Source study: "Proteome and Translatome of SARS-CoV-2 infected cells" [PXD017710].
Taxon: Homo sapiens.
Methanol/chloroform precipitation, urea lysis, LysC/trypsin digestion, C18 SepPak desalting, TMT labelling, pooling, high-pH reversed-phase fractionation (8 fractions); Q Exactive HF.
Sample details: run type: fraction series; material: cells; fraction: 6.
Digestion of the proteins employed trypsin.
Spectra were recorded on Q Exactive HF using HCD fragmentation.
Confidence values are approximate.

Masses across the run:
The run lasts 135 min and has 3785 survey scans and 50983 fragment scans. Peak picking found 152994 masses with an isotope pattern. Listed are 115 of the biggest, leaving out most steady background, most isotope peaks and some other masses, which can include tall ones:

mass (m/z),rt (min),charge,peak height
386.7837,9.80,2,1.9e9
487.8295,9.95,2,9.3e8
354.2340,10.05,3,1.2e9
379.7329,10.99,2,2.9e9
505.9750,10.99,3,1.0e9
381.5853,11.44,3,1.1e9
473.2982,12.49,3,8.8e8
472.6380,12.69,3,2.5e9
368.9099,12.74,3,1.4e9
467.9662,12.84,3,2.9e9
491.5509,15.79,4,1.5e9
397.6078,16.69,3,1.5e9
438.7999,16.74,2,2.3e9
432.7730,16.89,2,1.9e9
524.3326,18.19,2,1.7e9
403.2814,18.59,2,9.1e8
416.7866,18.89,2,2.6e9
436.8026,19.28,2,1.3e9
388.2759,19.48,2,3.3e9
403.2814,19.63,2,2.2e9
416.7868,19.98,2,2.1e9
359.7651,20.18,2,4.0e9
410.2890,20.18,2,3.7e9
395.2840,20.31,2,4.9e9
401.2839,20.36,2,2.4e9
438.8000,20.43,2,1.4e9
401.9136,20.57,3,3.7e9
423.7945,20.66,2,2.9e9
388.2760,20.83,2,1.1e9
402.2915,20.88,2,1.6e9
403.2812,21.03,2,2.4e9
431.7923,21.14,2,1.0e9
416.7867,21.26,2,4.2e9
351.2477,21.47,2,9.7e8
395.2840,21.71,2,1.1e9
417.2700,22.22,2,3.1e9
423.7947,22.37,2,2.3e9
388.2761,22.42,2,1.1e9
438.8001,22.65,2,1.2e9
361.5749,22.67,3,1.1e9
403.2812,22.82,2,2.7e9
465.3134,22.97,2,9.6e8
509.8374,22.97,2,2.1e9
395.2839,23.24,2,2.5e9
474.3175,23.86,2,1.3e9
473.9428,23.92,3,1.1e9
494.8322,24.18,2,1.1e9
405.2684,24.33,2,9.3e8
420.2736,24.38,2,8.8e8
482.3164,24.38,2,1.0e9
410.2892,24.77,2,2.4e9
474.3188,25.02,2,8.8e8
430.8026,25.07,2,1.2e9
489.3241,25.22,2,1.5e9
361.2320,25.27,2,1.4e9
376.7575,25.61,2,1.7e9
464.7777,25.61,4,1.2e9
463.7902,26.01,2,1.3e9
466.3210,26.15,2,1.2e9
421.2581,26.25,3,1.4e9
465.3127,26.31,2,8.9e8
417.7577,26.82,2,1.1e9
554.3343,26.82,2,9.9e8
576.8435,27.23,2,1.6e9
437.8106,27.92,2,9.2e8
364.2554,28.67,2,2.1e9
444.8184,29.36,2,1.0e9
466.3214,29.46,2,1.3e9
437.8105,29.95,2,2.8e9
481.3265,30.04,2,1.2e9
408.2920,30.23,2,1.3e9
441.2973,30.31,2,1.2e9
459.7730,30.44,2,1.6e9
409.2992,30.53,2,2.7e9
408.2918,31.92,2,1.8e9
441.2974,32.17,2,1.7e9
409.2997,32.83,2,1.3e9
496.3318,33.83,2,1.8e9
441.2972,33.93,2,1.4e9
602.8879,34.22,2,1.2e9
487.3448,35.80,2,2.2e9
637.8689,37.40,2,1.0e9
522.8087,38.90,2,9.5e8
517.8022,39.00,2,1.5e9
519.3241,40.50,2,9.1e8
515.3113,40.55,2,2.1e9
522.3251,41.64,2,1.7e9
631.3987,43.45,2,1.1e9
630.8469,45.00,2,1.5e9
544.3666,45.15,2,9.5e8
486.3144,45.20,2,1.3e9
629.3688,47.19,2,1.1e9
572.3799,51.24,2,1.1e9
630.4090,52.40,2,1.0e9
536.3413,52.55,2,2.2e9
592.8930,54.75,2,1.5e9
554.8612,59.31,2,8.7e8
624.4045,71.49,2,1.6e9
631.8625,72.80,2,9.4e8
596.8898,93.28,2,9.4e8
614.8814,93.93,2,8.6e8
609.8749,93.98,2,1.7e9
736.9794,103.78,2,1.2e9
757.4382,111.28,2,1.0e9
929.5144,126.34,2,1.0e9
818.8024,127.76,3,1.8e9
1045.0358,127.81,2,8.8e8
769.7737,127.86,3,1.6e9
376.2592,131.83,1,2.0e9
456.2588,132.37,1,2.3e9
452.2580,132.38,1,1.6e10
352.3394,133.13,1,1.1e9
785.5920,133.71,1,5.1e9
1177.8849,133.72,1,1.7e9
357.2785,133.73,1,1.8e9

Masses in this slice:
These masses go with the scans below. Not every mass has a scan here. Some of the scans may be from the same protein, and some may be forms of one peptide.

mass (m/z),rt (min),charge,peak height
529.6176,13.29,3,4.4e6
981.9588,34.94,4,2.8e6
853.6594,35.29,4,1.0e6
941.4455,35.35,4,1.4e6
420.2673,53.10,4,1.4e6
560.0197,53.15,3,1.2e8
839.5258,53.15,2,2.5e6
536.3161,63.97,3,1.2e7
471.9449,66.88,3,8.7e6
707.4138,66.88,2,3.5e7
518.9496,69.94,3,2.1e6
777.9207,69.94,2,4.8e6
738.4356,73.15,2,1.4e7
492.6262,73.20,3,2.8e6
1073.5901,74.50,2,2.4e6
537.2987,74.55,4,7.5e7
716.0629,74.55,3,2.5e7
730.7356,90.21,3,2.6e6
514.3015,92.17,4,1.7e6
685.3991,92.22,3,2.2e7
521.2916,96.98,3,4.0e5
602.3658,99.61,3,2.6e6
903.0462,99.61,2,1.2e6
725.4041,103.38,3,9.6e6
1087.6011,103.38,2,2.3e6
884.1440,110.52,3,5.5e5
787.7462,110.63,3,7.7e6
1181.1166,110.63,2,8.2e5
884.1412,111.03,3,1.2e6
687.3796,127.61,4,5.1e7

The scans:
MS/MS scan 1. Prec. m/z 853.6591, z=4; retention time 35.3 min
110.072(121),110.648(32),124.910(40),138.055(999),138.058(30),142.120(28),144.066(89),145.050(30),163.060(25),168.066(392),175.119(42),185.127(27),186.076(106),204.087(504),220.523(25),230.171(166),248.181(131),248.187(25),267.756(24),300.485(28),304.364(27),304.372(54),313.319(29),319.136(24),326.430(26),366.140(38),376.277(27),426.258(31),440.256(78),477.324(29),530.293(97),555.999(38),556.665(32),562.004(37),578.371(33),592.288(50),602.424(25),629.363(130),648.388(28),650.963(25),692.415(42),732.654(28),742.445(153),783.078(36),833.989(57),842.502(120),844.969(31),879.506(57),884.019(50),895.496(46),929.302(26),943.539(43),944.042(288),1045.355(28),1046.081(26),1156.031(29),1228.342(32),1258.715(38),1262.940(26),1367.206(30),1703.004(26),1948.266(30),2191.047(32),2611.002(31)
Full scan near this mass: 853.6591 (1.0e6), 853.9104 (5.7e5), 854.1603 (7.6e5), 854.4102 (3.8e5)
Identified fragments: 138.055 ox HexNAc fragment, 204.087 ox HexNAc, 168.066 ox HexNAc-2H2O, 944.042 Y1^2, 230.171 whole tag, 742.445 b4, 629.363 b3, 110.072 H immonium, 842.502 Y0^2, 186.076 ox HexNAc-H2O, 530.293 b2, 144.066 ox HexNAc fragment, 440.256 b5^2, 879.506 b5, 692.415 y4, 366.140 ox HexHexNAc, 562.004 Y0^3, 578.371 y3, 477.324 y2, 376.277 y1
Ranked matches:
- (+229.16)-YHVLHINTTK(+229.16) plus an N-glycan near 1728 Da; its composition is open: high

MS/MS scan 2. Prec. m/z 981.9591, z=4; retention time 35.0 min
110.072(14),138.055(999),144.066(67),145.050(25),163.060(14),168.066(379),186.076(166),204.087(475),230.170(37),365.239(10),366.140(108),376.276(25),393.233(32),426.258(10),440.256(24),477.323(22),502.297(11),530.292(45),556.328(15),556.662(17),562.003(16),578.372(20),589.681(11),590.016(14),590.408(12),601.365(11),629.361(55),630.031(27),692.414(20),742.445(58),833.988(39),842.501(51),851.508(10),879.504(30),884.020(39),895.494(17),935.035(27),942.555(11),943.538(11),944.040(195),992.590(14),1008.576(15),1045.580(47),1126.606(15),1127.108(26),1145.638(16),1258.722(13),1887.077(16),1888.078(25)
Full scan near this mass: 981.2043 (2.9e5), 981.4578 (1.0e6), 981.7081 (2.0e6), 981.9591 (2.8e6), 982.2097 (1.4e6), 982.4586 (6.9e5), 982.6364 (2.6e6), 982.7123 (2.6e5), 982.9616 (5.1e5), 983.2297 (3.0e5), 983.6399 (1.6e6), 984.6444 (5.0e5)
Identified fragments: 138.055 ox HexNAc fragment, 204.087 ox HexNAc, 168.066 ox HexNAc-2H2O, 944.040 Y1^2, 186.076 ox HexNAc-H2O, 366.140 ox HexHexNAc, 144.066 ox HexNAc fragment, 742.445 b4, 629.361 b3, 842.501 Y0^2, 1045.580 Y2^2, 530.292 b2, 230.170 whole tag, 393.233 b1, 879.504 b5, 1127.108 Y3^2 13C, 1888.078 Y1 13C, 376.276 y1, 440.256 b5^2, 477.323 y2, 578.372 y3, 692.414 y4, 562.003 Y0^3, 1887.077 Y1, 1126.606 Y3^2, 110.072 H immonium, 992.590 b6, 942.555 y6, 601.365 a3, 502.297 a2, 851.508 a5, 365.239 a1
Ranked matches:
- (+229.16)-YHVLHINTTK(+229.16), glycosylated (about 2239 Da of glycan, composition uncertain), taking the precursor as the M+2 isotope peak: high

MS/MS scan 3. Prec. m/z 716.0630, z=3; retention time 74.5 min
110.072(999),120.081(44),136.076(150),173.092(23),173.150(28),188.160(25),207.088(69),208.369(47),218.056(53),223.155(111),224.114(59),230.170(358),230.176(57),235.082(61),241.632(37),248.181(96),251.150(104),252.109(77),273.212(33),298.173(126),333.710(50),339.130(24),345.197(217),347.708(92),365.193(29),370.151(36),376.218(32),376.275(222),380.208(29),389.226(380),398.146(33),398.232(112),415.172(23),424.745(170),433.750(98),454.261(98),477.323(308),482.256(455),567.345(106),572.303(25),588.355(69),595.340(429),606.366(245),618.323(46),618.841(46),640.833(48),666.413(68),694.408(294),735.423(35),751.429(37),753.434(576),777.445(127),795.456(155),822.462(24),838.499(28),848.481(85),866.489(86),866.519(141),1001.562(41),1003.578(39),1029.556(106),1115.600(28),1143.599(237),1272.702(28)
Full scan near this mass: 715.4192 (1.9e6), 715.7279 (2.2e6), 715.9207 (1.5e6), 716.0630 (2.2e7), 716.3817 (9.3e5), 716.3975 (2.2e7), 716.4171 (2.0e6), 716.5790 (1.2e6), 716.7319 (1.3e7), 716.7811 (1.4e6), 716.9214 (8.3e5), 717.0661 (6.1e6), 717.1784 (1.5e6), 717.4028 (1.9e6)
Identified fragments: 110.072 H immonium, 753.434 y4, 482.256 b2, 595.340 b3, 389.226 b5-18^2, 230.170 whole tag, 477.323 y2, 694.408 b4, 606.366 y3, 1143.599 b8, 376.275 y1, 345.197 b1, 424.745 b6-18^2, 795.456 b5, 136.076 Y immonium, 866.519 y5, 777.445 b5-18, 298.173 b3^2, 398.232 b5^2, 223.155 int HL-28, 567.345 a3, 1029.556 b7, 251.150 int HL, 433.750 b6^2, 454.261 a2, 347.708 b4^2, 866.489 b6, 848.481 b6-18, 252.109 int NH, 588.355 y3-18, 666.413 a4, 224.114 int NH-28, 640.833 b9^2, 120.081 F immonium, 1001.562 a7, 1003.578 y6, 241.632 b2^2, 735.423 y4-18, 365.193 int NHL, 1115.600 a8, 838.499 a6, 572.303 b8^2, 173.092 int TA, 415.172 int YNH
Ranked matches:
- (+229.16)-DHLVTAYNHLFETK(+229.16): very high

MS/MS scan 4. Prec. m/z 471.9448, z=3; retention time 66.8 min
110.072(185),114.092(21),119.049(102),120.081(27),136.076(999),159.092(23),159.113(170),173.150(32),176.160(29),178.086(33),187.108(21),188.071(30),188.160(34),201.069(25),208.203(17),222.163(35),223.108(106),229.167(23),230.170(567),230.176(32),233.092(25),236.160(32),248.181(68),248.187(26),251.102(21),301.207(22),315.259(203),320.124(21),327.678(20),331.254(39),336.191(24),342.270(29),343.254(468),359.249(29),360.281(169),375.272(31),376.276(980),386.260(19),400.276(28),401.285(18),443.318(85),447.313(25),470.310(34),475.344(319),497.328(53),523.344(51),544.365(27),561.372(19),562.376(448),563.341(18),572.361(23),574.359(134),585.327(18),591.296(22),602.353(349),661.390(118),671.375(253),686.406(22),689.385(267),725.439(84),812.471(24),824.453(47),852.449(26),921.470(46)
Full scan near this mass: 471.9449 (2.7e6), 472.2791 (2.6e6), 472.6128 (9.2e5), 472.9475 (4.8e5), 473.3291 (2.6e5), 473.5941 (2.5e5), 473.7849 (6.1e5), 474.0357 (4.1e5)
Identified fragments: 136.076 Y immonium, 376.276 y1, 230.170 whole tag, 343.254 b1, 562.376 y3, 602.353 b3, 475.344 y2, 689.385 b4, 671.375 b4-18, 315.259 a1, 159.113 int SV-28, 574.359 a3, 661.390 a4, 223.108 int SY-28, 443.318 a2, 725.439 y4, 824.453 a5, 921.470 b6-18, 359.249 y1-17, 544.365 y3-18, 852.449 b5, 233.092 int SY-18, 812.471 y5, 187.108 int SV, 251.102 int SY, 585.327 b3-17
Ranked matches:
- (+229.16)-IQMSYSVK(+229.16): very high

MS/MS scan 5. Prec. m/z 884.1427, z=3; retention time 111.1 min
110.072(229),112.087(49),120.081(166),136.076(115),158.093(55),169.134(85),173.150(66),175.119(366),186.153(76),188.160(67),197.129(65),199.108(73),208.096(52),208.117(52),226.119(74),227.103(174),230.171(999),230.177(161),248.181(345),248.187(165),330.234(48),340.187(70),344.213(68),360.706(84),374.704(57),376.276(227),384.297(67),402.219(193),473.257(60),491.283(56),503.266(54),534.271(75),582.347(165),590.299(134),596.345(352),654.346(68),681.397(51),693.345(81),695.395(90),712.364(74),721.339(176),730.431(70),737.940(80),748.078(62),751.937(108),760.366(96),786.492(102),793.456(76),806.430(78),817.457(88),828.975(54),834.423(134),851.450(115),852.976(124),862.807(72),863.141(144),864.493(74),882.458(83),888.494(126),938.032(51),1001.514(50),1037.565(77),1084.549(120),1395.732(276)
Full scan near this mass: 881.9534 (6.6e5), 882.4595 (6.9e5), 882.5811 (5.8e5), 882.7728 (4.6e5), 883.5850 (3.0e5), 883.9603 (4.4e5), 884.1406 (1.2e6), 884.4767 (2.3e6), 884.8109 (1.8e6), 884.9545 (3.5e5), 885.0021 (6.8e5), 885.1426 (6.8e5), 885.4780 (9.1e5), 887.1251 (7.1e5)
Identified fragments: 230.171 whole tag, 175.119 y1, 596.345 b7^2, 1395.732 y13-64, 402.219 b2, 721.339 b5, 863.141 parent-64^3 13C, 834.423 b6, 590.299 b4, 1084.549 y10-64, 751.937 b10^2, 760.366 y6, 695.395 b9^2, 693.345 a5, 806.430 a6, 534.271 y4, 862.807 parent-64^3, 340.187 int PEI, 158.093 y1-17, 503.266 b3, 1001.514 y9, 112.087 R-17 immonium
Ranked matches:
- (+229.16)-GDTSMLK(+229.16)PTLM(+15.99)AAVPEIMDR: high
- (+229.16)-GDTSMLK(+229.16)PTLMAAVPEIM(+15.99)DR: very low

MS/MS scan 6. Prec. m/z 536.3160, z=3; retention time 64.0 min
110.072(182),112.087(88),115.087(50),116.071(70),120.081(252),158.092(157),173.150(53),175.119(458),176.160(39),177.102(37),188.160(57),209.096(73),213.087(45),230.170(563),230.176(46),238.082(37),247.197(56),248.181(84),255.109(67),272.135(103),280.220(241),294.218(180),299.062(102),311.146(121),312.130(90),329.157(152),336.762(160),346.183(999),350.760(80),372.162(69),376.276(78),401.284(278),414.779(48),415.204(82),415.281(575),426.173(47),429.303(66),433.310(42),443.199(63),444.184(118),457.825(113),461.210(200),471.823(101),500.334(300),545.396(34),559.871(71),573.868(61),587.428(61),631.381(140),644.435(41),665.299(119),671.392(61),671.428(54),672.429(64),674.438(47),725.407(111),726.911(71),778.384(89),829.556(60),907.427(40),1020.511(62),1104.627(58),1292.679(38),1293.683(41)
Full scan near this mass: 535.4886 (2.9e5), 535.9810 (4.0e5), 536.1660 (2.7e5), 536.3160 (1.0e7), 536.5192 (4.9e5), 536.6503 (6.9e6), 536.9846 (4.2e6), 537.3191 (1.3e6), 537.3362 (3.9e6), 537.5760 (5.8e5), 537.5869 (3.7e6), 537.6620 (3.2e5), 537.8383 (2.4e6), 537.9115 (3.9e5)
Identified fragments: 346.183 y3, 415.281 b3^2, 230.170 whole tag, 175.119 y1, 500.334 b5^2, 120.081 F immonium, 461.210 y4, 294.218 b1^2, 158.092 y1-17, 329.157 y3-17, 631.381 b7^2, 665.299 y6, 444.184 y4-17, 272.135 y2-17, 471.823 b4^2, 778.384 y7, 112.087 R-17 immonium, 350.760 b2^2, 443.199 y4-18, 1020.511 y9, 573.868 b6^2, 587.428 b1, 829.556 b3, 907.427 y8
Ranked matches:
- (+229.16)-K(+229.16)LEIGFN(+0.98)GNR: very high

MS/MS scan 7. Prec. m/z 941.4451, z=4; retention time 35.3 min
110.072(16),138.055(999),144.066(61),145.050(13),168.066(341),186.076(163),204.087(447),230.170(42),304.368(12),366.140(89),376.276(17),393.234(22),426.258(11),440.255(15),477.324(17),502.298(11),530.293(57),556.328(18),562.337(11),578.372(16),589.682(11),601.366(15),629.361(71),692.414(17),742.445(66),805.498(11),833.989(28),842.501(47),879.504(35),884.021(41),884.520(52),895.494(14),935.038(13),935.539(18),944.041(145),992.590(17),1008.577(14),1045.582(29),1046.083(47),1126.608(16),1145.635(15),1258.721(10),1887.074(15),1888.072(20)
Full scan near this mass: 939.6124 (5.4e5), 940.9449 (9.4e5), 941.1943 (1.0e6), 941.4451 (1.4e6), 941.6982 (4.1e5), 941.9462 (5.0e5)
Identified fragments: 138.055 ox HexNAc fragment, 204.087 ox HexNAc, 168.066 ox HexNAc-2H2O, 186.076 ox HexNAc-H2O, 944.041 Y1^2, 366.140 ox HexHexNAc, 629.361 b3, 742.445 b4, 144.066 ox HexNAc fragment, 530.293 b2, 1046.083 Y2^2 13C, 842.501 Y0^2, 230.170 whole tag, 879.504 b5, 1045.582 Y2^2, 393.234 b1, 1888.072 Y1 13C, 376.276 y1, 477.324 y2, 692.414 y4, 992.590 b6, 110.072 H immonium, 578.372 y3, 1126.608 Y3^2, 601.366 a3, 440.255 b5^2, 1887.074 Y1, 502.298 a2, 805.498 y5
Ranked matches:
- (+229.16)-YHVLHINTTK(+229.16), glycosylated (about 2077 Da of glycan, composition uncertain), taking the precursor as the M+2 isotope peak: high

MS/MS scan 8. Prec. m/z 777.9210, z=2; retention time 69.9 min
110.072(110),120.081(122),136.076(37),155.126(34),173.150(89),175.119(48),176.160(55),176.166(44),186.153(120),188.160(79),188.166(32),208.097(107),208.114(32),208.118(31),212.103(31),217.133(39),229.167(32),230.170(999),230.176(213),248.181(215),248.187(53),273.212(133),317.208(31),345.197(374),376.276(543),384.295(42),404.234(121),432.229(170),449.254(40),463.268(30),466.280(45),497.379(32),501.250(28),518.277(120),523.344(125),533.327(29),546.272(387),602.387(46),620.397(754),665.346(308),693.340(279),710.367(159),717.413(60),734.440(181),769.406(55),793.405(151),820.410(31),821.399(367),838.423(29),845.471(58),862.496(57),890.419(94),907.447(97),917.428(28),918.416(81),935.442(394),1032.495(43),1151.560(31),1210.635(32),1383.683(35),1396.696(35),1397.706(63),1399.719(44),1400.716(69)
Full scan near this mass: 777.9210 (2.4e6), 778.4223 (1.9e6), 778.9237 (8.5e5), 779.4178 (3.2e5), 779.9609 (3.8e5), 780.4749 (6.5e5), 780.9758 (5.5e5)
Identified fragments: 230.170 whole tag, 620.397 y3, 376.276 y1, 935.442 b6, 546.272 b3, 345.197 b1, 821.399 b5, 665.346 a4, 693.340 b4, 734.440 y4, 432.229 b2, 793.405 a5, 523.344 y2, 120.081 F immonium, 404.234 a2, 518.277 a3, 907.447 a6, 918.416 b6-17, 717.413 y4-17, 845.471 y5-17, 862.496 y5, 769.406 parent-17^2, 602.387 y3-18, 1032.495 b7, 1210.635 y8, 212.103 int NP, 917.428 b6-18
Ranked matches:
- (+229.16)-DSNFQNPFK(+229.16): very high

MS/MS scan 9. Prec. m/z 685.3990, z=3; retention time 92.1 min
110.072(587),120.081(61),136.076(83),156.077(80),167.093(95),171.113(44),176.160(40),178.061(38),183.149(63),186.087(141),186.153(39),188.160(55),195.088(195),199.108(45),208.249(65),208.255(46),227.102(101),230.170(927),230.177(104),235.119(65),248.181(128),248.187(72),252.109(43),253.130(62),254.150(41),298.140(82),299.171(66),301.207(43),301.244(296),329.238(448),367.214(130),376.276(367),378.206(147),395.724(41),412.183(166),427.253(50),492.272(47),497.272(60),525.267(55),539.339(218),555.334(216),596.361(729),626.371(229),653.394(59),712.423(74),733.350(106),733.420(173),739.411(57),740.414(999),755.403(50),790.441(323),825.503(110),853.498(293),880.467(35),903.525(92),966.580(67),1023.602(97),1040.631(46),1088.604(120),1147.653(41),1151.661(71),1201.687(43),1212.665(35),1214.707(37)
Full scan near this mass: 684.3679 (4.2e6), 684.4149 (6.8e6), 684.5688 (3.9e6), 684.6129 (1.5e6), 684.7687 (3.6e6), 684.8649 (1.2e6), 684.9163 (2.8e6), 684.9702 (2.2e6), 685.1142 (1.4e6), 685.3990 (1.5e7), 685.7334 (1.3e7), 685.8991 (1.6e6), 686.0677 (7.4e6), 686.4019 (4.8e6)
Identified fragments: 740.414 b5, 230.170 whole tag, 596.361 y3, 110.072 H immonium, 329.238 b1, 376.276 y1, 790.441 y5, 301.244 a1, 853.498 b6, 626.371 b4, 539.339 y2, 555.334 b3, 195.088 int GH, 733.420 y4, 412.183 int PEAN, 186.087 int AN, 367.214 y4^2, 1088.604 y8, 825.503 a6, 227.102 int PE, 1023.602 b8, 167.093 int GH-28, 903.525 y6, 136.076 Y immonium, 298.140 int PEA, 712.423 a5, 1151.661 b9, 966.580 b7, 299.171 int ANI, 525.267 int PEANI, 199.108 int PE-28, 171.113 int LG, 252.109 int GHG, 1201.687 y9, 395.724 y5^2
Ranked matches:
- (+229.16)-VPEANILGQIGHGYK(+229.16): very high

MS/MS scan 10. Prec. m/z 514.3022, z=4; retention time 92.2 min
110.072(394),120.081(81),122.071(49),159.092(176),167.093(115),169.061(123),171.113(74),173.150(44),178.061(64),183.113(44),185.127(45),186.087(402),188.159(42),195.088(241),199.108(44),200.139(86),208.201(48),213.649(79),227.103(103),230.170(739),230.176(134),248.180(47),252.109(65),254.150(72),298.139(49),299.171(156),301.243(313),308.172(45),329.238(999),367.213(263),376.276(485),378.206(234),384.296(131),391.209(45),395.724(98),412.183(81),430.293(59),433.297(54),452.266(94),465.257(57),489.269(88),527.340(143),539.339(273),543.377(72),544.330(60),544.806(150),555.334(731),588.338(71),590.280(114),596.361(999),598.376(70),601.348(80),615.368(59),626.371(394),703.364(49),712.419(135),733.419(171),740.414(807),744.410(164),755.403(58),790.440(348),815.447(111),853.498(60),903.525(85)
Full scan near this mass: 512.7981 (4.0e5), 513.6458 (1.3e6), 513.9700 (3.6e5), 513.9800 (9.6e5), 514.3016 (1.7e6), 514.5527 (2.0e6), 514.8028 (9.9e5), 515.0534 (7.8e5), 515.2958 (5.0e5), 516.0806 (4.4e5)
The same neutral mass as scan 9, at another charge and at about the same time. Recurring here: that scan's y1, y2, y3, y4, y4^2, y5, y5^2 and y6.
Identified fragments: 596.361 y3, 329.238 b1, 740.414 b5, 230.170 whole tag, 555.334 b3, 376.276 y1, 186.087 int AN, 110.072 H immonium, 626.371 b4, 790.440 y5, 301.243 a1, 539.339 y2, 367.213 y4^2, 195.088 int GH, 733.419 y4, 299.171 int ANI, 544.806 y8^2, 527.340 a3, 712.419 a5, 167.093 int GH-28, 227.103 int PE, 395.724 y5^2, 452.266 y6^2, 903.525 y6, 412.183 int PEAN, 601.348 y9^2, 171.113 int LG, 598.376 a4, 252.109 int GHG, 853.498 b6, 298.139 int PEA, 308.172 int IGH, 199.108 int PE-28
Ranked matches:
- (+229.16)-VPEANILGQIGHGYK(+229.16): very high

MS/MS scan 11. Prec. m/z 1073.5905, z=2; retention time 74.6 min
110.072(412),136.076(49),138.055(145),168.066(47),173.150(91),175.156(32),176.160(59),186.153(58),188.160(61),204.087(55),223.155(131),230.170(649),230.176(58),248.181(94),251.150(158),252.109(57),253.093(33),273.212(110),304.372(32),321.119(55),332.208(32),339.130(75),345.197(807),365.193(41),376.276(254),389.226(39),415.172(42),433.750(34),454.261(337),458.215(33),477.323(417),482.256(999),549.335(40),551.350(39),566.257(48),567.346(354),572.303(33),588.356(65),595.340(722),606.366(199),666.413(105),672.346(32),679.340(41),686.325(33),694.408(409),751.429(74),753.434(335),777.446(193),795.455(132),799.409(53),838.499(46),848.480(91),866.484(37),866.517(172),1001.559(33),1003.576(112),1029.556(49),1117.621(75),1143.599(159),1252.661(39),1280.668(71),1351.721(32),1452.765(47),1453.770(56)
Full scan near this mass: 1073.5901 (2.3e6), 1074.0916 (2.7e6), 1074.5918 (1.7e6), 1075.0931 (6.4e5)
The same neutral mass as scan 3, in a different charge state and at about the same time. Recurring here: scan 3's b8, b8^2, y1, y2, y3, y4, y5 and y6.
Identified fragments: 482.256 b2, 345.197 b1, 595.340 b3, 230.170 whole tag, 477.323 y2, 110.072 H immonium, 694.408 b4, 567.346 a3, 454.261 a2, 753.434 y4, 376.276 y1, 606.366 y3, 777.446 b5-18, 866.517 y5, 1143.599 b8, 251.150 int HL, 795.455 b5, 223.155 int HL-28, 1003.576 y6, 666.413 a4, 848.480 b6-18, 1117.621 y7, 1280.668 b9, 588.356 y3-18, 252.109 int NH, 1453.770 y10 13C, 1029.556 b7, 136.076 Y immonium, 1452.765 y10, 415.172 int YNH, 365.193 int NHL, 1252.661 a9, 1001.559 a7, 572.303 b8^2, 1351.721 y9
Ranked matches:
- (+229.16)-DHLVTAYNHLFETK(+229.16): very high

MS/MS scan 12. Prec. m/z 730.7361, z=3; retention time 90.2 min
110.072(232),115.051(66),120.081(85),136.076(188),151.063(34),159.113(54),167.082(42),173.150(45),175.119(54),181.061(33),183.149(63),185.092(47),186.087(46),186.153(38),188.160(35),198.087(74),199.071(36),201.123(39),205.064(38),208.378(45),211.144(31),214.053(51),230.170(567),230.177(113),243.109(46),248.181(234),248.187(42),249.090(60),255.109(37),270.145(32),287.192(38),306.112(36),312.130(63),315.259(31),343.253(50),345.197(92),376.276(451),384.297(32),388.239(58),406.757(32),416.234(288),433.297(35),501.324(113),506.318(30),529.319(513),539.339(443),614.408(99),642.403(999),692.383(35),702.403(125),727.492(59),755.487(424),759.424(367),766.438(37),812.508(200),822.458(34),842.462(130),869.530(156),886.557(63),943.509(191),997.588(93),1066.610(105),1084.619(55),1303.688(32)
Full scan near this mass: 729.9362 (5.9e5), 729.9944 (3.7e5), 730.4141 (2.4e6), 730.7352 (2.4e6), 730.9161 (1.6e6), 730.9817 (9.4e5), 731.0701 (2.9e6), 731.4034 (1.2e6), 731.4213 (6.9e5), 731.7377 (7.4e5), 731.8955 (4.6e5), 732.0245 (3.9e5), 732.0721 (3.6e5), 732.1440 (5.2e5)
Identified fragments: 642.403 b4, 230.170 whole tag, 529.319 b3, 376.276 y1, 539.339 y2, 755.487 b5, 759.424 y4, 416.234 b2, 812.508 b6, 943.509 y15-18^2, 136.076 Y immonium, 869.530 b7, 842.462 y5-64, 702.403 y3, 501.324 a3, 1066.610 b9-18, 614.408 a4, 997.588 b8, 115.051 int GG, 249.090 int TM(+15.99), 727.492 a5, 388.239 a2, 1084.619 b9, 243.109 int GGQ, 186.087 int GQ, 201.123 int VT, 287.192 b1, 205.064 int M(+15.99)G, 306.112 int TM(+15.99)G
Ranked matches:
- (+229.16)-GEILIGGQSVTM(+15.99)GYYK(+229.16): very high

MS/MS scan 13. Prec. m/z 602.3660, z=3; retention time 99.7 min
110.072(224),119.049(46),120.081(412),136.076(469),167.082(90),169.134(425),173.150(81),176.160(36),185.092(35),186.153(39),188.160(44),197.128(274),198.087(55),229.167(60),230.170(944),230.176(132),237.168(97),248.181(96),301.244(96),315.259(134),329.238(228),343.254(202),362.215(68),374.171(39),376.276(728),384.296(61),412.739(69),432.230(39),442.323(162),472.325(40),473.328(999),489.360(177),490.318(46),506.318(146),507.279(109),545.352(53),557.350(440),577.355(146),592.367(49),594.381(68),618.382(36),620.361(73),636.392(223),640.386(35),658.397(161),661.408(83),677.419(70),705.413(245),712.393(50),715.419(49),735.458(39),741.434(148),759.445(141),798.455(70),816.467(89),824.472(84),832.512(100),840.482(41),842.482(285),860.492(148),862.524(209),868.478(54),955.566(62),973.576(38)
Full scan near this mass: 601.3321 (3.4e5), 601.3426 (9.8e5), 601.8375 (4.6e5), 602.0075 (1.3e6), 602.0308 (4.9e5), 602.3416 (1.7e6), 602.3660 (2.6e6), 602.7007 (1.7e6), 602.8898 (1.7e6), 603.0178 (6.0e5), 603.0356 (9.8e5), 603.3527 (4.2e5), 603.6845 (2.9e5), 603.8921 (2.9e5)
Identified fragments: 473.328 y2, 230.170 whole tag, 376.276 y1, 136.076 Y immonium, 557.350 b3, 169.134 int PV-28, 842.482 b6-18, 197.128 int PV, 329.238 b1, 636.392 y3, 442.323 b2, 658.397 b4, 741.434 b5-18, 860.492 b6, 759.445 b5, 832.512 y5, 237.168 y2^2, 301.244 a1, 955.566 b7-18, 735.458 y4, 973.576 b7, 618.382 y3-18, 640.386 b4-18
Ranked matches:
- (+229.16)-VIDTTTLPVYPK(+229.16): very high
Probably co-isolated: (+229.16)-LYAQYFQGDLK(+229.16) (3+, m/z 602.01): 489.360 y2, 506.318 b2, 577.355 b3, 661.408 y4, 705.413 b4, 868.478 b5

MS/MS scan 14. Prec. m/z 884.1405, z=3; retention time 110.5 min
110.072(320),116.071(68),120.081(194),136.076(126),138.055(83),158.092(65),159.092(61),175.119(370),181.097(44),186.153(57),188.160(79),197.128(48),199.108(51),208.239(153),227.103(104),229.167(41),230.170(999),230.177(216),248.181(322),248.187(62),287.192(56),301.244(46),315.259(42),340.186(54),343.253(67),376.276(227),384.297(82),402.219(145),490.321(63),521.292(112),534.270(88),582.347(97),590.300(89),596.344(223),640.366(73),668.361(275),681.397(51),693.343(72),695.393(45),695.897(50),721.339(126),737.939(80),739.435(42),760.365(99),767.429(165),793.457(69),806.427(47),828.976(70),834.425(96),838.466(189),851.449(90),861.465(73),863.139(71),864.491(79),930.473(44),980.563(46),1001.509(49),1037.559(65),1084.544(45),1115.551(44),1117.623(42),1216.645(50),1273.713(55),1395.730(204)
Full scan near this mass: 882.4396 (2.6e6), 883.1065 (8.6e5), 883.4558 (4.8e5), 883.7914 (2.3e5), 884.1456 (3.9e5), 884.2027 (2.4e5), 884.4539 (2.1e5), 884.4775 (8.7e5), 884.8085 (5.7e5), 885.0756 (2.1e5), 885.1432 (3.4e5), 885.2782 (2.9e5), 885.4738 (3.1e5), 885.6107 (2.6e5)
Same precursor as scan 5. Recurring here: that scan's b5, b6, b7^2, b9^2, y1, y4, y6 and y9.
Identified fragments: 230.170 whole tag, 175.119 y1, 596.344 b7^2, 1395.730 y13-64, 402.219 b2, 721.339 b5, 760.365 y6, 834.425 b6, 590.300 b4, 534.270 y4, 693.343 a5, 158.092 y1-17, 287.192 b1, 340.186 int PEI, 695.897 b9^2 13C, 1001.509 y9, 806.427 a6, 1084.544 y10-64, 695.393 b9^2, 930.473 y8
Ranked matches:
- (+229.16)-GDTSMLK(+229.16)PTLM(+15.99)AAVPEIMDR: very high

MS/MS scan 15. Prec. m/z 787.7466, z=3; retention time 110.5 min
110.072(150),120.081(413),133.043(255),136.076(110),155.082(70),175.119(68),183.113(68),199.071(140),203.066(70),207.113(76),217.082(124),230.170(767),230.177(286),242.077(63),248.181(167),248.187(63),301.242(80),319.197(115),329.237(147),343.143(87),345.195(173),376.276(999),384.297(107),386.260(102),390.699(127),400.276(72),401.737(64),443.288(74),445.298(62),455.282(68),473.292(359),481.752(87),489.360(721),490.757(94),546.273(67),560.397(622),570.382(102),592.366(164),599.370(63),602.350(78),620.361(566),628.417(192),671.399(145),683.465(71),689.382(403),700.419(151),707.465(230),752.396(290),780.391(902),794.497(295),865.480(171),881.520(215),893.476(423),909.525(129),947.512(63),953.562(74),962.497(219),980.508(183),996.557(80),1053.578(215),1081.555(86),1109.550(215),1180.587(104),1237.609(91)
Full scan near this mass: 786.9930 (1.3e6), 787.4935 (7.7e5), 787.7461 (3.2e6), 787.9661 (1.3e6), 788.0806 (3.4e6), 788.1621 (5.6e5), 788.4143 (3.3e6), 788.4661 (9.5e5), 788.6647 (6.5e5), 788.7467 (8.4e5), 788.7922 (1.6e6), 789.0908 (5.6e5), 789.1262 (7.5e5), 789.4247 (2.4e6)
Identified fragments: 376.276 y1, 780.391 b5, 230.170 whole tag, 489.360 y2, 560.397 y3, 620.361 b4, 893.476 b6, 120.081 F immonium, 473.292 b3, 794.497 y5, 752.396 a5, 133.043 C(cam) immonium, 707.465 y4, 962.497 b7-18, 1053.578 y8, 1109.550 b8, 980.508 b7, 865.480 a6, 592.366 a4, 329.237 b1, 199.071 int SE-18, 909.525 y6, 217.082 int SE, 1180.587 b9, 386.260 b2, 1237.609 b10, 1081.555 a8, 996.557 y7, 301.242 a1, 602.350 b4-18, 203.066 int SD, 455.282 b3-18, 445.298 a3
Ranked matches:
- (+229.16)-VGSFC(+57.02)LSEAGAGSDSFALK(+229.16): very high

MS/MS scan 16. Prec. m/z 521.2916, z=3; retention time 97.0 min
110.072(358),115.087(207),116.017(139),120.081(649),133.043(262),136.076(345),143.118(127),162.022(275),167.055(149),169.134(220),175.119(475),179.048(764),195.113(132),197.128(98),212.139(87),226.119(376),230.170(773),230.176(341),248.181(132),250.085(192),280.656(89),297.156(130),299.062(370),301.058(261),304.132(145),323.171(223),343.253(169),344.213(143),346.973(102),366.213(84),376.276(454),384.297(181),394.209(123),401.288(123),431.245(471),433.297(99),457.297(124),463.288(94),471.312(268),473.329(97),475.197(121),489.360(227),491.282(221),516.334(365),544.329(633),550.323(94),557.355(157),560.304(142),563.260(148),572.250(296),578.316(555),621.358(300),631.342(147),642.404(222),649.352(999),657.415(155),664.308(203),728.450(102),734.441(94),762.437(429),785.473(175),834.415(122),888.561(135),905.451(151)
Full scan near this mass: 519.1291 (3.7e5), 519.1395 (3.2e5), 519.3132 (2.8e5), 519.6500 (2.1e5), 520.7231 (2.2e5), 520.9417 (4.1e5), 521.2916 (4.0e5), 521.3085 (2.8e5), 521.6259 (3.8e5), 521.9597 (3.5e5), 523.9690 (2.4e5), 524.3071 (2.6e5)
Identified fragments: 230.170 whole tag, 544.329 b3, 175.119 y1, 431.245 b2, 516.334 a3, 664.308 y6, 785.473 b6, 657.415 b4, 905.451 y9, 563.260 y5, 834.415 y8, 728.450 b5
Ranked matches:
- (+229.16)-SNIIAGITGMAER: very high

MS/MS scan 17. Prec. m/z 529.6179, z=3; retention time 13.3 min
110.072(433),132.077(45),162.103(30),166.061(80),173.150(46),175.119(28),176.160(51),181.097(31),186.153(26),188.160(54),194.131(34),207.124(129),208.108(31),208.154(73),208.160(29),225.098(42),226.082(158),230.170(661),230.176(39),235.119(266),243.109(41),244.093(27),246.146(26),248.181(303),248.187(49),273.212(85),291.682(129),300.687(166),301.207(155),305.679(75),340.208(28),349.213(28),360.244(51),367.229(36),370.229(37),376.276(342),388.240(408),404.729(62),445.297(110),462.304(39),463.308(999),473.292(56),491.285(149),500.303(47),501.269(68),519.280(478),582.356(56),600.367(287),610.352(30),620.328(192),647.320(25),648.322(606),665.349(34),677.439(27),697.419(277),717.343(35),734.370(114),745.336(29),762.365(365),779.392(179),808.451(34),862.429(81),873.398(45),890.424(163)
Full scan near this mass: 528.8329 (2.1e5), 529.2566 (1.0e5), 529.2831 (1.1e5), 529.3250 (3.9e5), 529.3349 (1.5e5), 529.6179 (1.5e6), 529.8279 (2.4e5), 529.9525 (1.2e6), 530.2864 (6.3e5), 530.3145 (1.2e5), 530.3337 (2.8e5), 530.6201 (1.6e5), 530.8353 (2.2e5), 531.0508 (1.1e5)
Identified fragments: 463.308 y2, 230.170 whole tag, 648.322 b4, 519.280 b3, 110.072 H immonium, 388.240 b2, 762.365 b5, 376.276 y1, 600.367 y3, 697.419 y4, 235.119 int PH, 620.328 a4, 300.687 y3^2, 890.424 b6, 226.082 int EN-18, 301.207 b1, 491.285 a3, 291.682 y3-18^2, 207.124 int PH-28, 734.370 a5, 445.297 y2-18, 273.212 a1, 862.429 a6, 501.269 b3-18, 404.729 y5-17^2, 582.356 y3-18, 360.244 a2, 873.398 b6-17, 225.098 int HS, 243.109 int NQ, 370.229 b2-18, 808.451 y5-17, 745.336 b5-17, 340.208 y4-18^2, 349.213 y4^2, 244.093 int EN
Ranked matches:
- (+229.16)-ASMENQPHSK(+229.16): very high

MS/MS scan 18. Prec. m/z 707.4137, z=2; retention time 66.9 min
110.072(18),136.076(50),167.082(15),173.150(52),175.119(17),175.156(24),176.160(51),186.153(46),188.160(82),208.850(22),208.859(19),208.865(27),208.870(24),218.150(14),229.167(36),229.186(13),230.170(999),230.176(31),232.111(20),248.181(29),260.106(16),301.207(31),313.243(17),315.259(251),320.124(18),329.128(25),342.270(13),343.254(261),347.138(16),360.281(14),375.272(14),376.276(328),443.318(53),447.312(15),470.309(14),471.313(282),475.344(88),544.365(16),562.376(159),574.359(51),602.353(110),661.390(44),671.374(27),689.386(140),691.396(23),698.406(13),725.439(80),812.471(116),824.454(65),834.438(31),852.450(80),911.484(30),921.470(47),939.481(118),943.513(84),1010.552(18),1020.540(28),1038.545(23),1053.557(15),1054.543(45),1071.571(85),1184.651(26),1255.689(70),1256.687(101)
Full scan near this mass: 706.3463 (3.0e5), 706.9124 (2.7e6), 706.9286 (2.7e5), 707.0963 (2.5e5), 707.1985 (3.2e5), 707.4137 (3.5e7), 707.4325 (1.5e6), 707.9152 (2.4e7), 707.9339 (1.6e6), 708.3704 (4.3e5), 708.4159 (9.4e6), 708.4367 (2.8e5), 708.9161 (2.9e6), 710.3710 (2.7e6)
Same neutral mass as scan 4, in a different charge state and at about the same time. The peaks in common include scan 4's b3, b4, b5, y1, y2, y3, y4 and y5.
Identified fragments: 230.170 whole tag, 376.276 y1, 471.313 b2, 343.254 b1, 315.259 a1, 562.376 y3, 689.386 b4, 939.481 b6, 812.471 y5, 602.353 b3, 475.344 y2, 1071.571 y7, 943.513 y6, 852.450 b5, 725.439 y4, 824.454 a5, 443.318 a2, 574.359 a3, 136.076 Y immonium, 921.470 b6-18, 1054.543 y7-17, 661.390 a4, 834.438 b5-18, 911.484 a6, 1020.540 b7-18, 671.374 b4-18, 329.128 int QMS-18, 1038.545 b7, 232.111 int QM-28, 1010.552 a7, 260.106 int QM, 347.138 int QMS, 544.365 y3-18, 1053.557 y7-18, 698.406 parent-18^2
Ranked matches:
- (+229.16)-IQMSYSVK(+229.16): very high

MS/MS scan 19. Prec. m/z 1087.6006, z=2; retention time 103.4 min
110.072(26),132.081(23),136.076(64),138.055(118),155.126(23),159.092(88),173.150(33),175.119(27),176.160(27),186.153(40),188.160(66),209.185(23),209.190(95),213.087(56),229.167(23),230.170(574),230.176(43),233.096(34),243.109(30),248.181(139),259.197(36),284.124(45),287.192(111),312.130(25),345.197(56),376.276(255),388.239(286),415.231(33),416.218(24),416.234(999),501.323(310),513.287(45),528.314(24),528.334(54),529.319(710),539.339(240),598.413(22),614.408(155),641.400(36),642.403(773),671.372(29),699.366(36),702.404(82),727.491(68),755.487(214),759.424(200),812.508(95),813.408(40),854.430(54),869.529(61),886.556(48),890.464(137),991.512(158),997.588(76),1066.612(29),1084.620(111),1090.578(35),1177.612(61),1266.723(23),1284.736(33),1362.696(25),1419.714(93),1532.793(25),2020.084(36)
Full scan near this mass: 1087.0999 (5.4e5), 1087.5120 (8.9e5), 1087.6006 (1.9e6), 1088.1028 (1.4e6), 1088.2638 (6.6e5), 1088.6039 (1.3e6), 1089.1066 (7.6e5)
Relative to scan 12, the neutral mass is about 16.00 Da lighter. Shared peaks include scan 12's b6, b7, b8, b9, y1, y2, y3 and y4.
Identified fragments: 416.234 b2, 642.403 b4, 529.319 b3, 230.170 whole tag, 501.323 a3, 388.239 a2, 376.276 y1, 539.339 y2, 755.487 b5, 759.424 y4, 991.512 y6, 614.408 a4, 890.464 y5, 1084.620 b9, 287.192 b1, 812.508 b6, 1419.714 y11, 702.404 y3, 997.588 b8, 727.491 a5, 136.076 Y immonium, 1177.612 y8, 869.529 b7, 259.197 a1, 1090.578 y7, 233.096 int TM, 1284.736 b11, 243.109 int GGQ, 1066.612 b9-18, 1532.793 y12, 1362.696 y10, 1266.723 b11-18
Ranked matches:
- (+229.16)-GEILIGGQSVTMGYYK(+229.16): very high

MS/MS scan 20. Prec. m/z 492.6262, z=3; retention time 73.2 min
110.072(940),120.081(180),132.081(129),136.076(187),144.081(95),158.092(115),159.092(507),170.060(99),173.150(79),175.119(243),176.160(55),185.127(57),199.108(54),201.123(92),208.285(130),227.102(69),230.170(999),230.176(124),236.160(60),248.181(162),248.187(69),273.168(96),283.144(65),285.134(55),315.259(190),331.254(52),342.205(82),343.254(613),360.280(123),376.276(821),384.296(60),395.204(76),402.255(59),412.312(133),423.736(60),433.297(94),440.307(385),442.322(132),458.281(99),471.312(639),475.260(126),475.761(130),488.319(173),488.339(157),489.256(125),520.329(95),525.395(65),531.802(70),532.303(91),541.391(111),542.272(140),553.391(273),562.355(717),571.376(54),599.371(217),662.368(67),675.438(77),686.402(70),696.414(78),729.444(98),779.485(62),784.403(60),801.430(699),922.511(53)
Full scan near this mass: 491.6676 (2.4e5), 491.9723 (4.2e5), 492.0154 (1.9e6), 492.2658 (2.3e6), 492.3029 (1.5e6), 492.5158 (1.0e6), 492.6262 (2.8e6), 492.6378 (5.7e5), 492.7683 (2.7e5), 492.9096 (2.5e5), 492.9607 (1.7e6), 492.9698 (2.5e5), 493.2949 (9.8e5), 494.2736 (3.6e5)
Identified fragments: 230.170 whole tag, 376.276 y1, 562.355 y2, 801.430 b5, 471.312 b2, 343.254 b1, 159.092 W immonium, 599.371 b3, 315.259 a1, 273.168 y2-17^2, 675.438 y3, 686.402 b4, 784.403 b5-17, 571.376 a3
Ranked matches:
- (+229.16)-LQQSDIWK(+229.16): very high

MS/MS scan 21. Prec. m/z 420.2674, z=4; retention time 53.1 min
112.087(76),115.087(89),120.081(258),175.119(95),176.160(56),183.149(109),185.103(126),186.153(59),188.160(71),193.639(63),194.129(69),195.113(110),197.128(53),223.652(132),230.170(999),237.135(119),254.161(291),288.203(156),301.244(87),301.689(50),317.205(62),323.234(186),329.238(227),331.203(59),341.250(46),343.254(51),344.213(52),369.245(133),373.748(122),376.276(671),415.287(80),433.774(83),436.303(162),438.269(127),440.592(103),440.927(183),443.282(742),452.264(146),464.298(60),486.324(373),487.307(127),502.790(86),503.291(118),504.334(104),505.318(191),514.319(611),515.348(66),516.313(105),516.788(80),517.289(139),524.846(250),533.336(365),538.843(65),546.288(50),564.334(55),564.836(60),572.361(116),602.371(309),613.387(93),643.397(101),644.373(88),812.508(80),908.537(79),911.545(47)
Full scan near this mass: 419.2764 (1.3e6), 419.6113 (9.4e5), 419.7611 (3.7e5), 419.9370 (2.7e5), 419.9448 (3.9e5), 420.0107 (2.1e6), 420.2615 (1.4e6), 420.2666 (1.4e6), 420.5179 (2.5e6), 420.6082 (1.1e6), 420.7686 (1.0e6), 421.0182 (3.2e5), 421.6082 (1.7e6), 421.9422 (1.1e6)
Identified fragments: 230.170 whole tag, 443.282 b2, 376.276 y1, 514.319 b3, 486.324 a3, 533.336 y7^2, 602.371 y3, 254.161 int PR, 329.238 b1, 505.318 y2, 487.307 y2-18, 613.387 b4, 301.244 a1, 433.774 b6^2, 415.287 a2, 812.508 y5, 112.087 R-17 immonium, 538.843 b8^2, 464.298 int PRPI, 197.128 int VP, 301.689 y3^2
Ranked matches:
- (+229.16)-VNAVPRPIPEK(+229.16): very high

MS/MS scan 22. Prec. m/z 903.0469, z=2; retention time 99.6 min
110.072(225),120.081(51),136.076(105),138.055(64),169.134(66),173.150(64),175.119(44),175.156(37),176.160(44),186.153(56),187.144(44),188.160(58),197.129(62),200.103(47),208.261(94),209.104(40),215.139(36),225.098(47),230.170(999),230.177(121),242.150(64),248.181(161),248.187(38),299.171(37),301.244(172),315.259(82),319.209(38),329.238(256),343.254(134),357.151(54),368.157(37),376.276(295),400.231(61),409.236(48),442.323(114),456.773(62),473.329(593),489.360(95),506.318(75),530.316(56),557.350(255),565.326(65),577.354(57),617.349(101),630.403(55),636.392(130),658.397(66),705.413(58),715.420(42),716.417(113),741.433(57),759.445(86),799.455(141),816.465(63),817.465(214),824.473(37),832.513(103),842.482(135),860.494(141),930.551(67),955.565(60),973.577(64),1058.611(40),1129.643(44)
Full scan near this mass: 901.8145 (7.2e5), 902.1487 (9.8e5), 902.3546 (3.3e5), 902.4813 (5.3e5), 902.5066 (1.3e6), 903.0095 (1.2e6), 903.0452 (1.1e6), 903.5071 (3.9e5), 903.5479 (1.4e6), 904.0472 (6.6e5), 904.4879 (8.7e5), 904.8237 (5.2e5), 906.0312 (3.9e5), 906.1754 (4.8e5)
The same neutral mass as scan 13, at another charge and at about the same time. Recurring here: scan 13's b4, b5, b6, b7, y1, y2, y3 and y5.
Identified fragments: 230.170 whole tag, 473.329 y2, 376.276 y1, 329.238 b1, 557.350 b3, 301.244 a1, 860.494 b6, 842.482 b6-18, 636.392 y3, 442.323 b2, 136.076 Y immonium, 832.513 y5, 759.445 b5, 658.397 b4, 973.577 b7, 955.565 b7-18, 741.433 b5-18, 630.403 a4
Ranked matches:
- (+229.16)-VIDTTTLPVYPK(+229.16): very high

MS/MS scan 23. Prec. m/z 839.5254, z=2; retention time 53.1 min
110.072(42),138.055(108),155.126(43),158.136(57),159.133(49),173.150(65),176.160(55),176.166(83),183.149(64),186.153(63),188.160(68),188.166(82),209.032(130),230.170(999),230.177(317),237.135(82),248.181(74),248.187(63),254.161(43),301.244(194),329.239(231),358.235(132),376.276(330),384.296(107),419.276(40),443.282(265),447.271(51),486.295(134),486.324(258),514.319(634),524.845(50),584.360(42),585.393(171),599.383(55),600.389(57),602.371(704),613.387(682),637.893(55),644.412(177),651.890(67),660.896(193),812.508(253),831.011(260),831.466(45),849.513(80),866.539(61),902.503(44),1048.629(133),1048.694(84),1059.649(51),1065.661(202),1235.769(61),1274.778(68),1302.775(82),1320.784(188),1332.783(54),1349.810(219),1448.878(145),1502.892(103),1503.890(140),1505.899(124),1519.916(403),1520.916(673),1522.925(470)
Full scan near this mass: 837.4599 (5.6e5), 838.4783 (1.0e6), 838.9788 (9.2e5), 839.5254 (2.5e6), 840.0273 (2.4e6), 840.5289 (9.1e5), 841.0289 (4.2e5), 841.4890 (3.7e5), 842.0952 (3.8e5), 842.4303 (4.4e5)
Same neutral mass as scan 21, at another charge and at about the same time. Recurring here: scan 21's b1, b2, b3, b4, y1, y3 and y5.
Identified fragments: 230.170 whole tag, 602.371 y3, 613.387 b4, 514.319 b3, 376.276 y1, 443.282 b2, 831.011 parent-17^2, 486.324 a3, 812.508 y5, 329.239 b1, 1349.810 y10, 1065.661 y7, 301.244 a1, 585.393 a4, 1048.629 y7-17, 1302.775 b10, 849.513 b6-17, 1274.778 a10, 651.890 b10^2, 866.539 b6, 1235.769 y9, 1332.783 y10-17, 1059.649 b8-17, 254.161 int PR, 584.360 y3-18
Ranked matches:
- (+229.16)-VNAVPRPIPEK(+229.16): very high

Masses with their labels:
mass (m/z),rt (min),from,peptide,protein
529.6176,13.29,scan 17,(+229.16)-ASMENQPHSK(+229.16),ACSL3
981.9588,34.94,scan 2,"(+229.16)-YHVLHINTTK(+229.16) plus an N-glycan near 2239 Da; its composition is open, taking the precursor as the M+2 isotope peak",HS2ST1
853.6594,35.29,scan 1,(+229.16)-YHVLHINTTK(+229.16) plus an N-glycan near 1728 Da; its composition is open,HS2ST1
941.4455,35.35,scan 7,"(+229.16)-YHVLHINTTK(+229.16) plus an N-glycan near 2077 Da; its composition is open, taking the precursor as the M+2 isotope peak",HS2ST1
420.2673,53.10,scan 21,(+229.16)-VNAVPRPIPEK(+229.16),TM9SF3
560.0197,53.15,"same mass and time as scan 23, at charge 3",(+229.16)-VNAVPRPIPEK(+229.16),TM9SF3
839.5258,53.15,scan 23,(+229.16)-VNAVPRPIPEK(+229.16),TM9SF3
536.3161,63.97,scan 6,(+229.16)-K(+229.16)LEIGFN(+0.98)GNR,TM9SF3
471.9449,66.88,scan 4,(+229.16)-IQMSYSVK(+229.16),TM9SF3
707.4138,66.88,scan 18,(+229.16)-IQMSYSVK(+229.16),TM9SF3
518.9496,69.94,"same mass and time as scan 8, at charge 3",(+229.16)-DSNFQNPFK(+229.16),CCDC134
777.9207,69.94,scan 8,(+229.16)-DSNFQNPFK(+229.16),CCDC134
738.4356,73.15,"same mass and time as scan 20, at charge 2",(+229.16)-LQQSDIWK(+229.16),HS2ST1
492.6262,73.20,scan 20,(+229.16)-LQQSDIWK(+229.16),HS2ST1
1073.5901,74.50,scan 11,(+229.16)-DHLVTAYNHLFETK(+229.16),FKBP3
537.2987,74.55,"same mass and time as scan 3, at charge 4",(+229.16)-DHLVTAYNHLFETK(+229.16),FKBP3
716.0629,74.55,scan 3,(+229.16)-DHLVTAYNHLFETK(+229.16),FKBP3
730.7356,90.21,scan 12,(+229.16)-GEILIGGQSVTM(+15.99)GYYK(+229.16),ACSL3
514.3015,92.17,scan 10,(+229.16)-VPEANILGQIGHGYK(+229.16),ACADSB
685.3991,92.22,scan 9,(+229.16)-VPEANILGQIGHGYK(+229.16),ACADSB
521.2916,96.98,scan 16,(+229.16)-SNIIAGITGMAER,ACSL3
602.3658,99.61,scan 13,(+229.16)-VIDTTTLPVYPK(+229.16),OSBPL10
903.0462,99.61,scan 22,(+229.16)-VIDTTTLPVYPK(+229.16),OSBPL10
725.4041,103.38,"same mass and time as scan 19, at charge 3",(+229.16)-GEILIGGQSVTMGYYK(+229.16),ACSL3
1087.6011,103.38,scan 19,(+229.16)-GEILIGGQSVTMGYYK(+229.16),ACSL3
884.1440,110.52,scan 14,(+229.16)-GDTSMLK(+229.16)PTLM(+15.99)AAVPEIMDR,ACSL3
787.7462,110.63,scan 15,(+229.16)-VGSFC(+57.02)LSEAGAGSDSFALK(+229.16),ACADSB
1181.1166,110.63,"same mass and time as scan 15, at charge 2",(+229.16)-VGSFC(+57.02)LSEAGAGSDSFALK(+229.16),ACADSB
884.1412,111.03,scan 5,(+229.16)-GDTSMLK(+229.16)PTLM(+15.99)AAVPEIMDR (site uncertain),ACSL3
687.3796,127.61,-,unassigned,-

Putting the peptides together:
- Scans 1, 2, 7 and 20: 2 peptides of Heparan sulfate 2-O-sulfotransferase 1 (HS2ST1, Q7LGA3). These scans cover residues 102-111 and 304-311 of its 356 residues.
- Scans 4, 6, 18, 21 and 23: 3 peptides of Transmembrane 9 superfamily member 3 (TM9SF3, Q9HD45). These scans cover residues 160-169, 189-196 and 430-440 of its 589 residues.
- Scans 5, 12, 14, 16, 17 and 19: 4 peptides of Fatty acid CoA ligase Acsl3 (ACSL3, O95573). These scans cover residues 266-275, 302-314, 370-389 and 526-541 of its 720 residues.
- Scans 9, 10 and 15: 2 peptides of Short/branched chain specific acyl-CoA dehydrogenase, mitochondrial (ACADSB, P45954). These scans cover residues 171-189 and 270-284 of its 432 residues.